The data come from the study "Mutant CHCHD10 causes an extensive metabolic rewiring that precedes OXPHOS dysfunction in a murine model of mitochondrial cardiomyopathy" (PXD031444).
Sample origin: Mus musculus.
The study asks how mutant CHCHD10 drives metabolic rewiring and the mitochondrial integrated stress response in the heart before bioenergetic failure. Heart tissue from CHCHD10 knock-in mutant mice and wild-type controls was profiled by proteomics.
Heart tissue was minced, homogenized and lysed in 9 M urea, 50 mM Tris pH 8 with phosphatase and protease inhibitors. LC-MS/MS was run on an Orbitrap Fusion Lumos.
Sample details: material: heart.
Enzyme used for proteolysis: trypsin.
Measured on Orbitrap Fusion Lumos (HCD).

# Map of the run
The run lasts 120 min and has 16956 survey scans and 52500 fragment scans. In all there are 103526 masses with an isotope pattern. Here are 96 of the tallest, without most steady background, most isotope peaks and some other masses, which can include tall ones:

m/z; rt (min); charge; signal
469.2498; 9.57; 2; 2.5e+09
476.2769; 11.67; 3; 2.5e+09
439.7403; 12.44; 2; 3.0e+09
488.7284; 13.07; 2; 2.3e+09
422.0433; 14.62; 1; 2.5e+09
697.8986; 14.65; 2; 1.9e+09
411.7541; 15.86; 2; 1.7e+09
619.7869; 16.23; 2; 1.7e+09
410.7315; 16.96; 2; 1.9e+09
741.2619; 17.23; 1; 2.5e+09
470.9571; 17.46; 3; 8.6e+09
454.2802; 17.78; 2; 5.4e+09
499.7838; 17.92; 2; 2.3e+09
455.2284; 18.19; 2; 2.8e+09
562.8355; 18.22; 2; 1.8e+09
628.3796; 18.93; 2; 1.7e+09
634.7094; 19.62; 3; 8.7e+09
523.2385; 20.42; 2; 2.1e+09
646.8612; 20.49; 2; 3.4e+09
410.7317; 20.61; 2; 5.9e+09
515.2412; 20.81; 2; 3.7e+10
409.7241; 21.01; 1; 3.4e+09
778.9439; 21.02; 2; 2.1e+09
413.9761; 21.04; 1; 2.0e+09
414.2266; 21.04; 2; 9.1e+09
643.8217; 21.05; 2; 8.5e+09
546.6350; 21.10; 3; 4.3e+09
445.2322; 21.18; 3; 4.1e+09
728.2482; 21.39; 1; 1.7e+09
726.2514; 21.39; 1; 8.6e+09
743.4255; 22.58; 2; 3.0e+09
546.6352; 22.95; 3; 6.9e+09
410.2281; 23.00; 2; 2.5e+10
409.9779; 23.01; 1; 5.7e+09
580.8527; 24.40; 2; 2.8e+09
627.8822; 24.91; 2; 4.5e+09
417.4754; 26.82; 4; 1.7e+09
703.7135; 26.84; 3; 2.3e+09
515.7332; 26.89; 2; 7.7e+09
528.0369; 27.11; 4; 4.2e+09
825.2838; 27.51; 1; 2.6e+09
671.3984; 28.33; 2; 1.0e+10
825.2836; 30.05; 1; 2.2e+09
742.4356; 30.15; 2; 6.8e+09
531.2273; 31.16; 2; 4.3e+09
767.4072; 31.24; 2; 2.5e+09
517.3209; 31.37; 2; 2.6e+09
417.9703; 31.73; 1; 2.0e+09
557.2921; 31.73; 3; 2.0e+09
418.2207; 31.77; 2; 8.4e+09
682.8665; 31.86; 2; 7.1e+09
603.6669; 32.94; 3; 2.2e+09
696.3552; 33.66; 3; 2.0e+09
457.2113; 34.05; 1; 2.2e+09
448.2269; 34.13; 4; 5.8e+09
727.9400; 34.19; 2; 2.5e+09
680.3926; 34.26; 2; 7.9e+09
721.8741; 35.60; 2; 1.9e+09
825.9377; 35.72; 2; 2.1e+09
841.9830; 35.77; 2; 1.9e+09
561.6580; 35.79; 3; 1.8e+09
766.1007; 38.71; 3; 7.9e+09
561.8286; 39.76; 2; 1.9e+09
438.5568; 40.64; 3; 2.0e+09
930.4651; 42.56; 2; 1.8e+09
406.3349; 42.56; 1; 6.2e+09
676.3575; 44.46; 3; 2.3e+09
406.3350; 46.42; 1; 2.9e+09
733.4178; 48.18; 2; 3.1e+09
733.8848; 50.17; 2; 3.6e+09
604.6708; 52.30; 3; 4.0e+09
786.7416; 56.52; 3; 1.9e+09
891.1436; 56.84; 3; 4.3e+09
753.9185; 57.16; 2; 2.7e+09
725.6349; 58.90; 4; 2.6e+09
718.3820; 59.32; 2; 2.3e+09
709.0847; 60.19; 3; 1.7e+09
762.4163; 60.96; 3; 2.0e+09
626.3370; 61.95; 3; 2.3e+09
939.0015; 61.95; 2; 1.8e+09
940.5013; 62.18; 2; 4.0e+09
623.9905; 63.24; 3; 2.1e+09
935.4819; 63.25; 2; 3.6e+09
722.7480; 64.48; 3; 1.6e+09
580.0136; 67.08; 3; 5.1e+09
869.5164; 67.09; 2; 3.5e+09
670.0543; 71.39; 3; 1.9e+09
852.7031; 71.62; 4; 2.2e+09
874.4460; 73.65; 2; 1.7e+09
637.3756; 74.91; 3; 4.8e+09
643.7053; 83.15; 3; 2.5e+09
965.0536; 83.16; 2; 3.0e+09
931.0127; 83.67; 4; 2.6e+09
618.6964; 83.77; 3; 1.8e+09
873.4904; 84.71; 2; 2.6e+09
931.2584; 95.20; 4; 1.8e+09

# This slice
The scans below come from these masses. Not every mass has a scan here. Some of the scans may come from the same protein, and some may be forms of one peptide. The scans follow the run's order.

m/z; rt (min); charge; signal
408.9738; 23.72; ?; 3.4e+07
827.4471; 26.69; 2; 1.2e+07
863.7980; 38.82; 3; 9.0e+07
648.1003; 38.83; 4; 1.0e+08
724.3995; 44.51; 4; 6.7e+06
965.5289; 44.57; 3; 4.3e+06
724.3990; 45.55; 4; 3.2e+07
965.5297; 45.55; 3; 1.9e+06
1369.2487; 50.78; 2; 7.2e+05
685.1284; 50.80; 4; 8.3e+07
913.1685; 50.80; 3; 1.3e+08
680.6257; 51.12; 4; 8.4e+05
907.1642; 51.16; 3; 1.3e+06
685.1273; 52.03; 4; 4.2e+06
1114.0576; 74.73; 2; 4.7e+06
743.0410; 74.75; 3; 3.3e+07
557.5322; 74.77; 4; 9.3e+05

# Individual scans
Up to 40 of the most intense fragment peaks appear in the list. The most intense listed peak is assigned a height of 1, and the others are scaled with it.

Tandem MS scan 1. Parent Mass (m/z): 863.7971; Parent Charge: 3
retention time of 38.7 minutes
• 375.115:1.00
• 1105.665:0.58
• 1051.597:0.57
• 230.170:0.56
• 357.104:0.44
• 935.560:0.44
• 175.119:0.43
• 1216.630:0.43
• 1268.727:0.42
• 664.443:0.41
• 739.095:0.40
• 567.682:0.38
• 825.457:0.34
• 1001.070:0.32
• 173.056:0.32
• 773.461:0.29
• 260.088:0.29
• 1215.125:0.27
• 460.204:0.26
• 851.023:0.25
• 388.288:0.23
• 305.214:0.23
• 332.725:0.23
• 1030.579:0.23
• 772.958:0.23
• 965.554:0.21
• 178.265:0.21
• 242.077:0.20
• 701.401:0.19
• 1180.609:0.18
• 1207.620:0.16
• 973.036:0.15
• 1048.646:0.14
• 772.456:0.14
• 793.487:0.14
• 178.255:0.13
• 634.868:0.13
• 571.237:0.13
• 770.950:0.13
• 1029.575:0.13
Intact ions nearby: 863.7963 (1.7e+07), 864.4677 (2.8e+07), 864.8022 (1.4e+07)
Peak identities:
mz,ion
175.119,y1 +R
664.443,y3 +GK[TMTpro]
332.725,y3^2
793.487,y4 +E
935.560,y6 +AA
1048.646,y7 +L
1105.665,y8 +G
1268.727,y9 +Y
634.868,y9^2
851.023,y10^2 +K[TMTpro]
965.554,y12^2 +ND
1001.070,y13^2 +A
1051.597,y14^2 +T
825.457,y18^3
173.056,b2 +DG
260.088,b3 +S
375.115,b4 +D
242.077,b3-H2O
357.104,b4-H2O
571.237,b6-H2O
305.214,cleaved tag
Top candidate: DGSDITANDK[TMTpro]YGLAAEGK[TMTpro]R
Match confidence: 99%
Source protein: Myosin-binding protein C, cardiac-type (Mybpc3, O70468)

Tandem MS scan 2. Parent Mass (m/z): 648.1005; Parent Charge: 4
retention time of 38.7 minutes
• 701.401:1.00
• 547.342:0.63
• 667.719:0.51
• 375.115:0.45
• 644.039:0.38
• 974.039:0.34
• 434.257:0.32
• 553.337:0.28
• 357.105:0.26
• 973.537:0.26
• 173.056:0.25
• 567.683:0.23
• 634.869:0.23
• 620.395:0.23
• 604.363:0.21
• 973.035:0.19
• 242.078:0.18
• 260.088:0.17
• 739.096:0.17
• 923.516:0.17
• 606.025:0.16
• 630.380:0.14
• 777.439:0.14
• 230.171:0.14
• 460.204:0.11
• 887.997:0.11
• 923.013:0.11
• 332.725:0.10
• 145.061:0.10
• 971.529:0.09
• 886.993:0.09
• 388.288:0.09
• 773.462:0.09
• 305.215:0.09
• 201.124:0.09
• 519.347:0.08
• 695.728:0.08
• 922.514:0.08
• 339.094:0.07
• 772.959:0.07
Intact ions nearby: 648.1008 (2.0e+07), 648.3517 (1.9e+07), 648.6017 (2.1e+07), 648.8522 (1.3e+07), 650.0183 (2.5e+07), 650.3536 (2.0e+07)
The same neutral mass as scan 1, at another charge and at about the same time. Shared peaks include scan 1's b2, b3, b4, y3^2 and y9^2.
Peak identities:
mz,ion
332.725,y3^2 +GK[TMTpro]R
553.337,y8^2
634.869,y9^2 +Y
567.683,y10^3 +K[TMTpro]
606.025,y11^3 +D
644.039,y12^3 +N
667.719,y13^3 +A
701.401,y14^3 +T
739.096,y15^3 +I
777.439,y16^3 +D
173.056,b2 +DG
260.088,b3 +S
375.115,b4 +D
242.078,b3-H2O
357.105,b4-H2O
145.061,a2
305.215,cleaved tag
Top candidate: DGSDITANDK[TMTpro]YGLAAEGK[TMTpro]R
Match confidence: 99%
Source protein: Myosin-binding protein C, cardiac-type (Mybpc3, O70468)

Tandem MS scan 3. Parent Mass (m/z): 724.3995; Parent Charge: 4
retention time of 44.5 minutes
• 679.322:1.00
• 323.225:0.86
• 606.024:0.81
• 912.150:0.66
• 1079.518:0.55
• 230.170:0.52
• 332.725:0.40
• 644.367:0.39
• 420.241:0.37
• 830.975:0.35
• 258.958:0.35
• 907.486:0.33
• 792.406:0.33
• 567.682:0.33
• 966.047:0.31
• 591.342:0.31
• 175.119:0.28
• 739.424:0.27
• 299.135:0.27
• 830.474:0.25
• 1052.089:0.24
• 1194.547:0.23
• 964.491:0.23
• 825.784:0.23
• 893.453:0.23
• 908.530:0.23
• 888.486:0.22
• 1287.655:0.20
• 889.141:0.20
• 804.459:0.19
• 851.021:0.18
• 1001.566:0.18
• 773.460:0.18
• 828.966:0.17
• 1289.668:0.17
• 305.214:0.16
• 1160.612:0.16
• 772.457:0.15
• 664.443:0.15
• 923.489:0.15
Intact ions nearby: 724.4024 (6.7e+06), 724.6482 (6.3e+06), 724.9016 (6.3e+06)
Against scan 2, the neutral mass is about 305.20 Da heavier. Shared peaks include that scan's y3^2, y10^3 and y11^3.
Peak identities:
mz,ion
175.119,y1 +R
664.443,y3 +GK[TMTpro]
332.725,y3^2
851.021,y10^2
567.682,y10^3
908.530,y11^2 +D
606.024,y11^3
966.047,y12^2 +N[Deamidated]
644.367,y12^3
1001.566,y13^2 +A
1052.089,y14^2 +T
739.424,y15^3 +I
825.784,y18^3 +GSD
420.241,b1 +[TMTpro]-D
679.322,b4 +GSD
792.406,b5 +I
893.453,b6 +T
964.491,b7 +A
1079.518,b8 +N[Deamidated]
1194.547,b9 +D
907.486,b18^3
305.214,cleaved tag
Top candidate: [TMTpro]-DGSDITAN[Deamidated]DK[TMTpro]YGLAAEGK[TMTpro]R
Match confidence: 98%
Source protein: Myosin-binding protein C, cardiac-type (Mybpc3, O70468)

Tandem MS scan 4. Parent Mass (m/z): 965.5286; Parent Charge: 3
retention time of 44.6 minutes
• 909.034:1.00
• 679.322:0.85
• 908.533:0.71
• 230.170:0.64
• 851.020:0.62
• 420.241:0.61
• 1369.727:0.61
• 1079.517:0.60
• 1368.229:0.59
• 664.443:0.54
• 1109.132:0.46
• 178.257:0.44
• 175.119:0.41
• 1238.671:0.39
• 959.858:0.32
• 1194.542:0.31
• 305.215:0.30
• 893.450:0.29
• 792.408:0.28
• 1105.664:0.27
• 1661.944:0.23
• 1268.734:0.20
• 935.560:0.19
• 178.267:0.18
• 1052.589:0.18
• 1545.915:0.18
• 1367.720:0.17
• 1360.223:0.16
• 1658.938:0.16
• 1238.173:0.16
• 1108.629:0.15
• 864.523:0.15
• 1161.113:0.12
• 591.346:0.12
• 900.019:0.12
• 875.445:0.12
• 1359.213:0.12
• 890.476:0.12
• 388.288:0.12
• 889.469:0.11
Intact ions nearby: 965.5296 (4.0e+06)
The same neutral mass as scan 3, in a different charge state and at about the same time. The peaks in common include scan 3's b5, b6, b8, b9, y1, y3, y10^2 and y11^2.
Peak identities:
mz,ion
175.119,y1 +R
664.443,y3 +GK[TMTpro]
864.523,y5 +AE
935.560,y6 +A
1105.664,y8 +GL
1268.734,y9 +Y
851.020,y10^2 +K[TMTpro]
908.533,y11^2 +D
1108.629,y15^2
1238.173,y18^2 +GSD
420.241,b1 +[TMTpro]-D
679.322,b4 +GSD
792.408,b5 +I
893.450,b6 +T
1079.517,b8 +AN[Deamidated]
1194.542,b9 +D
900.019,y11-NH3^2
875.445,b6-H2O
959.858,prec-NH3^3
305.215,cleaved tag
909.034,y11^2+i
1238.671,y18^2+i
Top candidate: [TMTpro]-DGSDITAN[Deamidated]DK[TMTpro]YGLAAEGK[TMTpro]R
Match confidence: 99%
Source protein: Myosin-binding protein C, cardiac-type (Mybpc3, O70468)

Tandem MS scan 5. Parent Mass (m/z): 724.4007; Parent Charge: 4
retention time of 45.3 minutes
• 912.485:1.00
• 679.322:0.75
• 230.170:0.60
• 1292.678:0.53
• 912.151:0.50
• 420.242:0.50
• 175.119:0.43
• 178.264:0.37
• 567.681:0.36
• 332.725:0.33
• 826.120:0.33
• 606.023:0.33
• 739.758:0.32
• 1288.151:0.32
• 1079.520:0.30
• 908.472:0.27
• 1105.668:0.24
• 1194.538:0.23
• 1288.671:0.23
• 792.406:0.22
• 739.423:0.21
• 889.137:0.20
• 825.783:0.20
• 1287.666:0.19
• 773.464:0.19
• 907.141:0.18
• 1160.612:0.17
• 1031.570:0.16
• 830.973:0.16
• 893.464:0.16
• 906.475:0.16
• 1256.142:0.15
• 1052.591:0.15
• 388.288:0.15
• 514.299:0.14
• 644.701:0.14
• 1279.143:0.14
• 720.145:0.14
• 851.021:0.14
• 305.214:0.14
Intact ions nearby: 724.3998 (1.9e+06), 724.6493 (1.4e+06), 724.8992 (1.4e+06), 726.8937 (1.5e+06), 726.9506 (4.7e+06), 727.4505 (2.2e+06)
Same precursor as scan 3. Shared peaks include that scan's b9, y1, y3^2, y10^2, y10^3, y11^3, y15^3 and y18^3.
Peak identities:
mz,ion
175.119,y1 +R
332.725,y3^2 +GK[TMTpro]
1105.668,y8
851.021,y10^2 +K[TMTpro]Y
567.681,y10^3
606.023,y11^3 +D
739.423,y15^3
825.783,y18^3 +GSD
420.242,b1 +[TMTpro]-D
679.322,b4 +GSD
792.406,b5 +I
1079.520,b8 +TAN[Deamidated]
1194.538,b9 +D
720.145,prec-NH3^4
305.214,cleaved tag
739.758,y15^3+i
826.120,y18^3+i
Top candidate: [TMTpro]-DGSDITAN[Deamidated]DK[TMTpro]YGLAAEGK[TMTpro]R
Match confidence: 80%
Could also be: [TMTpro]-DGSDITANDK[TMTpro]YGLAAEGK[TMTpro]R with an M+1 precursor, 15%
Source protein: Myosin-binding protein C, cardiac-type (Mybpc3, O70468)

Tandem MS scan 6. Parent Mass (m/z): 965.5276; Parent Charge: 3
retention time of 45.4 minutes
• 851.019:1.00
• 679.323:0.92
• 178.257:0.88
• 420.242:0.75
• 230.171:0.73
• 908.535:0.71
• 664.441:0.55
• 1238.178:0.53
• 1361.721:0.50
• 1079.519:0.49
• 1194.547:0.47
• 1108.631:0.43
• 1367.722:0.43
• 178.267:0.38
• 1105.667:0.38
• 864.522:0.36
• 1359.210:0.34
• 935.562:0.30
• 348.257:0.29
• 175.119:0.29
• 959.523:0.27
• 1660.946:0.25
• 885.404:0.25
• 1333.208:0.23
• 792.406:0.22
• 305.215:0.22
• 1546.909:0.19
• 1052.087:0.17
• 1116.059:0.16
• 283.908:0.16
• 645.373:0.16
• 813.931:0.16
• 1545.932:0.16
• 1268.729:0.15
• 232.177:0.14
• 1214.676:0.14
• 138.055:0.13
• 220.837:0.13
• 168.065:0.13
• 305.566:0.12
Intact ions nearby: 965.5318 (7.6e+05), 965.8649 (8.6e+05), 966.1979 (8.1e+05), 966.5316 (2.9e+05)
The same precursor as scan 4. The peaks in common include that scan's y5, y6, y8, y9, y10^2, y11^2, y15^2 and y18^2.
Peak identities:
mz,ion
175.119,y1 +R
664.441,y3 +GK[TMTpro]
864.522,y5 +AE
935.562,y6 +A
1105.667,y8 +GL
1268.729,y9 +Y
851.019,y10^2 +K[TMTpro]
908.535,y11^2 +D
1052.087,y14^2 +TAN[Deamidated]
1108.631,y15^2 +I
1238.178,y18^2 +GSD
420.242,b1 +[TMTpro]-D
679.323,b4 +GSD
792.406,b5 +I
1079.519,b8 +TAN[Deamidated]
1194.547,b9 +D
813.931,b10^2 +K[TMTpro]
959.523,prec-H2O^3
305.215,cleaved tag
Top candidate: [TMTpro]-DGSDITAN[Deamidated]DK[TMTpro]YGLAAEGK[TMTpro]R
Match confidence: 99%
Source protein: Myosin-binding protein C, cardiac-type (Mybpc3, O70468)

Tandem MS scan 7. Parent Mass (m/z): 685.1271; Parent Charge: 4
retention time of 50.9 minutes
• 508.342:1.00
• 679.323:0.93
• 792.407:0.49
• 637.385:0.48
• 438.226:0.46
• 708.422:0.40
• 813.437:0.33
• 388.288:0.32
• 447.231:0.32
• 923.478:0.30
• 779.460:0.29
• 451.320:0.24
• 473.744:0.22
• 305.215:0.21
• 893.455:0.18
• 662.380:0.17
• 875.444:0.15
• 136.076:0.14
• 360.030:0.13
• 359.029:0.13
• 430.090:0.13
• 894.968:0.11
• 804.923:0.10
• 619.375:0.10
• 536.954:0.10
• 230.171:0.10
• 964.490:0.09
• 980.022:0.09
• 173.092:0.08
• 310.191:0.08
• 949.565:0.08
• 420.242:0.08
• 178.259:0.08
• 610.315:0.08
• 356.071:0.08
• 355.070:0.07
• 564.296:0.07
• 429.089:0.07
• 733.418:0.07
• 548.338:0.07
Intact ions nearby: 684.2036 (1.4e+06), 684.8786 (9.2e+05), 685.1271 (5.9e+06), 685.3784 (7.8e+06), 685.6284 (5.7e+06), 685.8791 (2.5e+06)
Against scan 6, the neutral mass is about 157.08 Da lighter. The peaks in common include scan 6's b1, b4 and b5.
Peak identities:
mz,ion
451.320,y1 +K[TMTpro]
508.342,y2 +G
637.385,y3 +E
708.422,y4 +A
779.460,y5 +A
949.565,y7 +GL
420.242,b1 +[TMTpro]-D
564.296,b3 +GS
679.323,b4 +D
792.407,b5 +I
893.455,b6 +T
964.490,b7 +A
813.437,b10^2 +NDK[TMTpro]
894.968,b11^2 +Y
923.478,b12^2 +G
980.022,b13^2 +L
619.375,y3-H2O
310.191,y3-H2O^2
875.444,b6-H2O
804.923,b10-NH3^2
173.092,int(TA)
548.338,int(DK[TMTpro])
662.380,int(NDK[TMTpro])
733.418,int(ANDK[TMTpro])
136.076,immonium Y
305.215,cleaved tag
Top candidate: [TMTpro]-DGSDITANDK[TMTpro]YGLAAEGK[TMTpro]
Match confidence: 99%
Source protein: Myosin-binding protein C, cardiac-type (Mybpc3, O70468)

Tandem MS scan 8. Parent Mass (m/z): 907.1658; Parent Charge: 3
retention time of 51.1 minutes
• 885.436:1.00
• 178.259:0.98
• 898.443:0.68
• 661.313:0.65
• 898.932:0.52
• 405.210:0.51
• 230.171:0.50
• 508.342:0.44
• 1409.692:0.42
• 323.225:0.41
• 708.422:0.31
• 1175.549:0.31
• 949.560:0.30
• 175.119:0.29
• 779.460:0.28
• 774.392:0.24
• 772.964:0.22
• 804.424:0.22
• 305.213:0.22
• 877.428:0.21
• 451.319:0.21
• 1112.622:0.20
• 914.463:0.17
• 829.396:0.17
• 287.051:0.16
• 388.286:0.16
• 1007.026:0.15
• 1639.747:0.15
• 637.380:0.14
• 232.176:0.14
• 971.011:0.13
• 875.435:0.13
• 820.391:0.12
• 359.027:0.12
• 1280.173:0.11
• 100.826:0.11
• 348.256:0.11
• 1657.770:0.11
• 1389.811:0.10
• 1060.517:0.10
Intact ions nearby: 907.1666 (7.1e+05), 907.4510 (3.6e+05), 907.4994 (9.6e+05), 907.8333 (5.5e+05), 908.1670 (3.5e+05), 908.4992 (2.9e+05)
Peak identities:
mz,ion
451.319,y1 +K[TMTpro]
508.342,y2 +G
637.380,y3 +E
708.422,y4 +A
779.460,y5 +A
949.560,y7 +GL
1112.622,y8 +Y
772.964,y9^2 +K[TMTpro]
661.313,b4
774.392,b5 +I
875.435,b6 +T
1060.517,b8 +AN
1175.549,b9 +D
804.424,b10^2 +K[TMTpro]
914.463,b12^2 +YG
971.011,b13^2 +L
405.210,int(YGLA)
305.213,cleaved tag
Top candidate: [TMTpro]-D[Dehydrated]GSDITANDK[TMTpro]YGLAAEGK[TMTpro]
Match confidence: 35%
Could also be: [TMTpro]-DGSD[Dehydrated]ITANDK[TMTpro]YGLAAEGK[TMTpro], 35%; [TMTpro]-DGS[Dehydrated]DITANDK[TMTpro]YGLAAEGK[TMTpro], 15%
Source protein: Myosin-binding protein C, cardiac-type (Mybpc3, O70468)

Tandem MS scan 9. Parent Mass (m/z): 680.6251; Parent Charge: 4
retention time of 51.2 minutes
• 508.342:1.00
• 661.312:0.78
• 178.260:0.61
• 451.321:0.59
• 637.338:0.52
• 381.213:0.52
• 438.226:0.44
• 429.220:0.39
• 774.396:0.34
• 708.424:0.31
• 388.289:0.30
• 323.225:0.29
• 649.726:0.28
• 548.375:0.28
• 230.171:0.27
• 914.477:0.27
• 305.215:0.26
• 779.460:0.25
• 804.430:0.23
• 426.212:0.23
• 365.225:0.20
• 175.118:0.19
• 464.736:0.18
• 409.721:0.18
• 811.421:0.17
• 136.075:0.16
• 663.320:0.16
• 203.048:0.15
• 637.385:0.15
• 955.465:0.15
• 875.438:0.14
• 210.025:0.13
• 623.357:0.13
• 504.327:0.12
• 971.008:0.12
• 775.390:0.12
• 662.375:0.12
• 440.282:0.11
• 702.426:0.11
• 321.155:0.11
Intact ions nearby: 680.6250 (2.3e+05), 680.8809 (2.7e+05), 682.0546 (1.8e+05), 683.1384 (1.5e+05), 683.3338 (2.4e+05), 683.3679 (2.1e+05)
Peak identities:
mz,ion
451.321,y1 +K[TMTpro]
508.342,y2 +G
637.385,y3 +E
708.424,y4 +A
779.460,y5 +A
661.312,b4
774.396,b5 +I
875.438,b6 +T
804.430,b10^2
914.477,b12^2 +YG
971.008,b13^2 +L
136.075,immonium Y
305.215,cleaved tag
Top candidate: [TMTpro]-D[Dehydrated]GSDITANDK[TMTpro]YGLAAEGK[TMTpro]
Match confidence: 35%
Could also be: [TMTpro]-DGSD[Dehydrated]ITANDK[TMTpro]YGLAAEGK[TMTpro], 35%; [TMTpro]-DGS[Dehydrated]DITANDK[TMTpro]YGLAAEGK[TMTpro], 15%
Source protein: Myosin-binding protein C, cardiac-type (Mybpc3, O70468)

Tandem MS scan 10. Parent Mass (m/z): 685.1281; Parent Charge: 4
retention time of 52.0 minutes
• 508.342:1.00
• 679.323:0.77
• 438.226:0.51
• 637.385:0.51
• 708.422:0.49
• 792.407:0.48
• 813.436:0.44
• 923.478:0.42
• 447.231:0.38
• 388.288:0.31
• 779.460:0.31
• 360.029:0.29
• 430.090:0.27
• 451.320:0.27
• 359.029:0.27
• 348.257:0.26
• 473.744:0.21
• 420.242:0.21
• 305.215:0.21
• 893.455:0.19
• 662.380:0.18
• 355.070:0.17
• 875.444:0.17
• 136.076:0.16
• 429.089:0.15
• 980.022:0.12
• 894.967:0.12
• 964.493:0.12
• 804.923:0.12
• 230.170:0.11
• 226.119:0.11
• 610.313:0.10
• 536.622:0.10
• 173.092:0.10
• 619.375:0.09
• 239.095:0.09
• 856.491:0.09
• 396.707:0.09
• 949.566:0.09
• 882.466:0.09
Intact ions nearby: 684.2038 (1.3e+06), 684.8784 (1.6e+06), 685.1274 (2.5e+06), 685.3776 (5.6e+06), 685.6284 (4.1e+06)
Same precursor as scan 7. Recurring here: that scan's b12^2, b13^2, y1, y2, y3, y4, y5 and y7.
Peak identities:
mz,ion
451.320,y1 +K[TMTpro]
508.342,y2 +G
637.385,y3 +E
708.422,y4 +A
779.460,y5 +A
949.566,y7 +GL
420.242,b1 +[TMTpro]-D
679.323,b4 +GSD
792.407,b5 +I
893.455,b6 +T
964.493,b7 +A
813.436,b10^2 +NDK[TMTpro]
894.967,b11^2 +Y
923.478,b12^2 +G
980.022,b13^2 +L
619.375,y3-H2O
875.444,b6-H2O
804.923,b10-NH3^2
173.092,int(TA)
662.380,int(NDK[TMTpro])
136.076,immonium Y
305.215,cleaved tag
Top candidate: [TMTpro]-DGSDITANDK[TMTpro]YGLAAEGK[TMTpro]
Match confidence: 99%
Source protein: Myosin-binding protein C, cardiac-type (Mybpc3, O70468)

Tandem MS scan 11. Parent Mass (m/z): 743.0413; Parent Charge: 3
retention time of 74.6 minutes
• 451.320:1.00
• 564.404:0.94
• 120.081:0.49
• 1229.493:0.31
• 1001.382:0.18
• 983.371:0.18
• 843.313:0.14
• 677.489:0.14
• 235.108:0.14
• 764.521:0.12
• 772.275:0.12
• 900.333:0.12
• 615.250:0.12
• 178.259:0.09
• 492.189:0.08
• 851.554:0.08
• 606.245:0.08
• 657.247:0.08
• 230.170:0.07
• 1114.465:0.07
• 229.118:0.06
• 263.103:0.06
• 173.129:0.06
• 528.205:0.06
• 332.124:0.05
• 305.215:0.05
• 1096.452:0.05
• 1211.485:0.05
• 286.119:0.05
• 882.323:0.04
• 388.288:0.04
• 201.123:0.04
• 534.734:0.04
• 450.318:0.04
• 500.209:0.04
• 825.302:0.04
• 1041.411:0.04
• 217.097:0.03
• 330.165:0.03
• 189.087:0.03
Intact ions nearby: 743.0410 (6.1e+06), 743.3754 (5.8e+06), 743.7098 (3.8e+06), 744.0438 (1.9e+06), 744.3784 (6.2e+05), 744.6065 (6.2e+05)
Peak identities:
mz,ion
451.320,y1 +K[TMTpro]
564.404,y2 +L
677.489,y3 +L
764.521,y4 +S
851.554,y5 +S
189.087,b2 +TS
528.205,b5 +DSH
657.247,b6 +E
772.275,b7 +D
843.313,b8 +A
900.333,b9 +G
1001.382,b10 +T
1114.465,b11 +L
1229.493,b12 +D
615.250,b12^2
825.302,b8-H2O
882.323,b9-H2O
983.371,b10-H2O
492.189,b10-H2O^2
1096.452,b11-H2O
1211.485,b12-H2O
606.245,b12-H2O^2
500.209,a5
173.129,int(SL-CO)
201.123,int(SL)
217.097,int(FS-H2O)
229.118,int(LD)
235.108,int(FS)
263.103,int(DF)
330.165,int(TLD)
120.081,immonium F
305.215,cleaved tag
Top candidate: TSDSHEDAGTLDFSSLLK[TMTpro]
Match confidence: 99%
Source protein: a variant or close relative of Myosin-binding protein C, cardiac-type (Mybpc3, O70468)

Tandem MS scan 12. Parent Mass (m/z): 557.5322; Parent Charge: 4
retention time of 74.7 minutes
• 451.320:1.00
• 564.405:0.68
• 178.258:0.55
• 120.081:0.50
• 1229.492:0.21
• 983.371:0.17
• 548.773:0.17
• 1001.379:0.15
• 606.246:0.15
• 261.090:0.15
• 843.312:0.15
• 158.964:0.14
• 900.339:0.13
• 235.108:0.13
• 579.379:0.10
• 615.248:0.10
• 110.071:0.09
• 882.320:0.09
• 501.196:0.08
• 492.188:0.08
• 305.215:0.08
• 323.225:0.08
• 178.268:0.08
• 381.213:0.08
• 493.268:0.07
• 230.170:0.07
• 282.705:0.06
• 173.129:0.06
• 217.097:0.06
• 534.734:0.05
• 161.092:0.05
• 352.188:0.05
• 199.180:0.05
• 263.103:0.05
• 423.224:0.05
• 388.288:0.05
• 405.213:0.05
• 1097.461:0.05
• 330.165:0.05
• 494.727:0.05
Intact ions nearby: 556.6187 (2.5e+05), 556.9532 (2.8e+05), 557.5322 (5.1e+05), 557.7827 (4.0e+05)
Same neutral mass as scan 11, at another charge and at about the same time. The peaks in common include that scan's b8, b9, b10, b12, b12^2, y1 and y2.
Peak identities:
mz,ion
451.320,y1 +K[TMTpro]
564.405,y2 +L
282.705,y2^2
843.312,b8
900.339,b9 +G
1001.379,b10 +T
501.196,b10^2
1229.492,b12 +LD
615.248,b12^2
882.320,b9-H2O
983.371,b10-H2O
492.188,b10-H2O^2
606.246,b12-H2O^2
161.092,a2
217.097,int(FS-H2O)
235.108,int(FS)
263.103,int(DF)
330.165,int(TLD)
110.071,immonium H
120.081,immonium F
305.215,cleaved tag
Top candidate: TSDSHEDAGTLDFSSLLK[TMTpro]
Match confidence: 90%
Source protein: a variant or close relative of Myosin-binding protein C, cardiac-type (Mybpc3, O70468)

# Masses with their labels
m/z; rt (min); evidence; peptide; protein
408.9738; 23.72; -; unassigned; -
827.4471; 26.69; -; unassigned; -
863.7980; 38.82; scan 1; DGSDITANDK[TMTpro]YGLAAEGK[TMTpro]R; Mybpc3
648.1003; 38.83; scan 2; DGSDITANDK[TMTpro]YGLAAEGK[TMTpro]R; Mybpc3
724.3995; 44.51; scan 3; [TMTpro]-DGSDITAN[Deamidated]DK[TMTpro]YGLAAEGK[TMTpro]R; Mybpc3
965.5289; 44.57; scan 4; [TMTpro]-DGSDITAN[Deamidated]DK[TMTpro]YGLAAEGK[TMTpro]R; Mybpc3
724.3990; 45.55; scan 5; [TMTpro]-DGSDITAN[Deamidated]DK[TMTpro]YGLAAEGK[TMTpro]R (uncertain); Mybpc3
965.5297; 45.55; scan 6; [TMTpro]-DGSDITAN[Deamidated]DK[TMTpro]YGLAAEGK[TMTpro]R; Mybpc3
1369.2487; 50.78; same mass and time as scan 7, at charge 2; [TMTpro]-DGSDITANDK[TMTpro]YGLAAEGK[TMTpro]; Mybpc3
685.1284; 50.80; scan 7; [TMTpro]-DGSDITANDK[TMTpro]YGLAAEGK[TMTpro]; Mybpc3
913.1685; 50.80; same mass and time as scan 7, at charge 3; [TMTpro]-DGSDITANDK[TMTpro]YGLAAEGK[TMTpro]; Mybpc3
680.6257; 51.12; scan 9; [TMTpro]-D[Dehydrated]GSDITANDK[TMTpro]YGLAAEGK[TMTpro] (site uncertain); Mybpc3
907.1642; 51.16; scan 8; [TMTpro]-D[Dehydrated]GSDITANDK[TMTpro]YGLAAEGK[TMTpro] (site uncertain); Mybpc3
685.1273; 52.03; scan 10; [TMTpro]-DGSDITANDK[TMTpro]YGLAAEGK[TMTpro]; Mybpc3
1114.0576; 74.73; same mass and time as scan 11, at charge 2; TSDSHEDAGTLDFSSLLK[TMTpro]; a variant or close relative of Mybpc3
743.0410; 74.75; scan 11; TSDSHEDAGTLDFSSLLK[TMTpro]; a variant or close relative of Mybpc3
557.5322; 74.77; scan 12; TSDSHEDAGTLDFSSLLK[TMTpro]; a variant or close relative of Mybpc3

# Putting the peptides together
- Scans 1, 2, 3, 4, 5, 6, 7, 8, 9, 10, 11 and 12: 3 peptides of Myosin-binding protein C, cardiac-type (Mybpc3, O70468) or of its close relatives.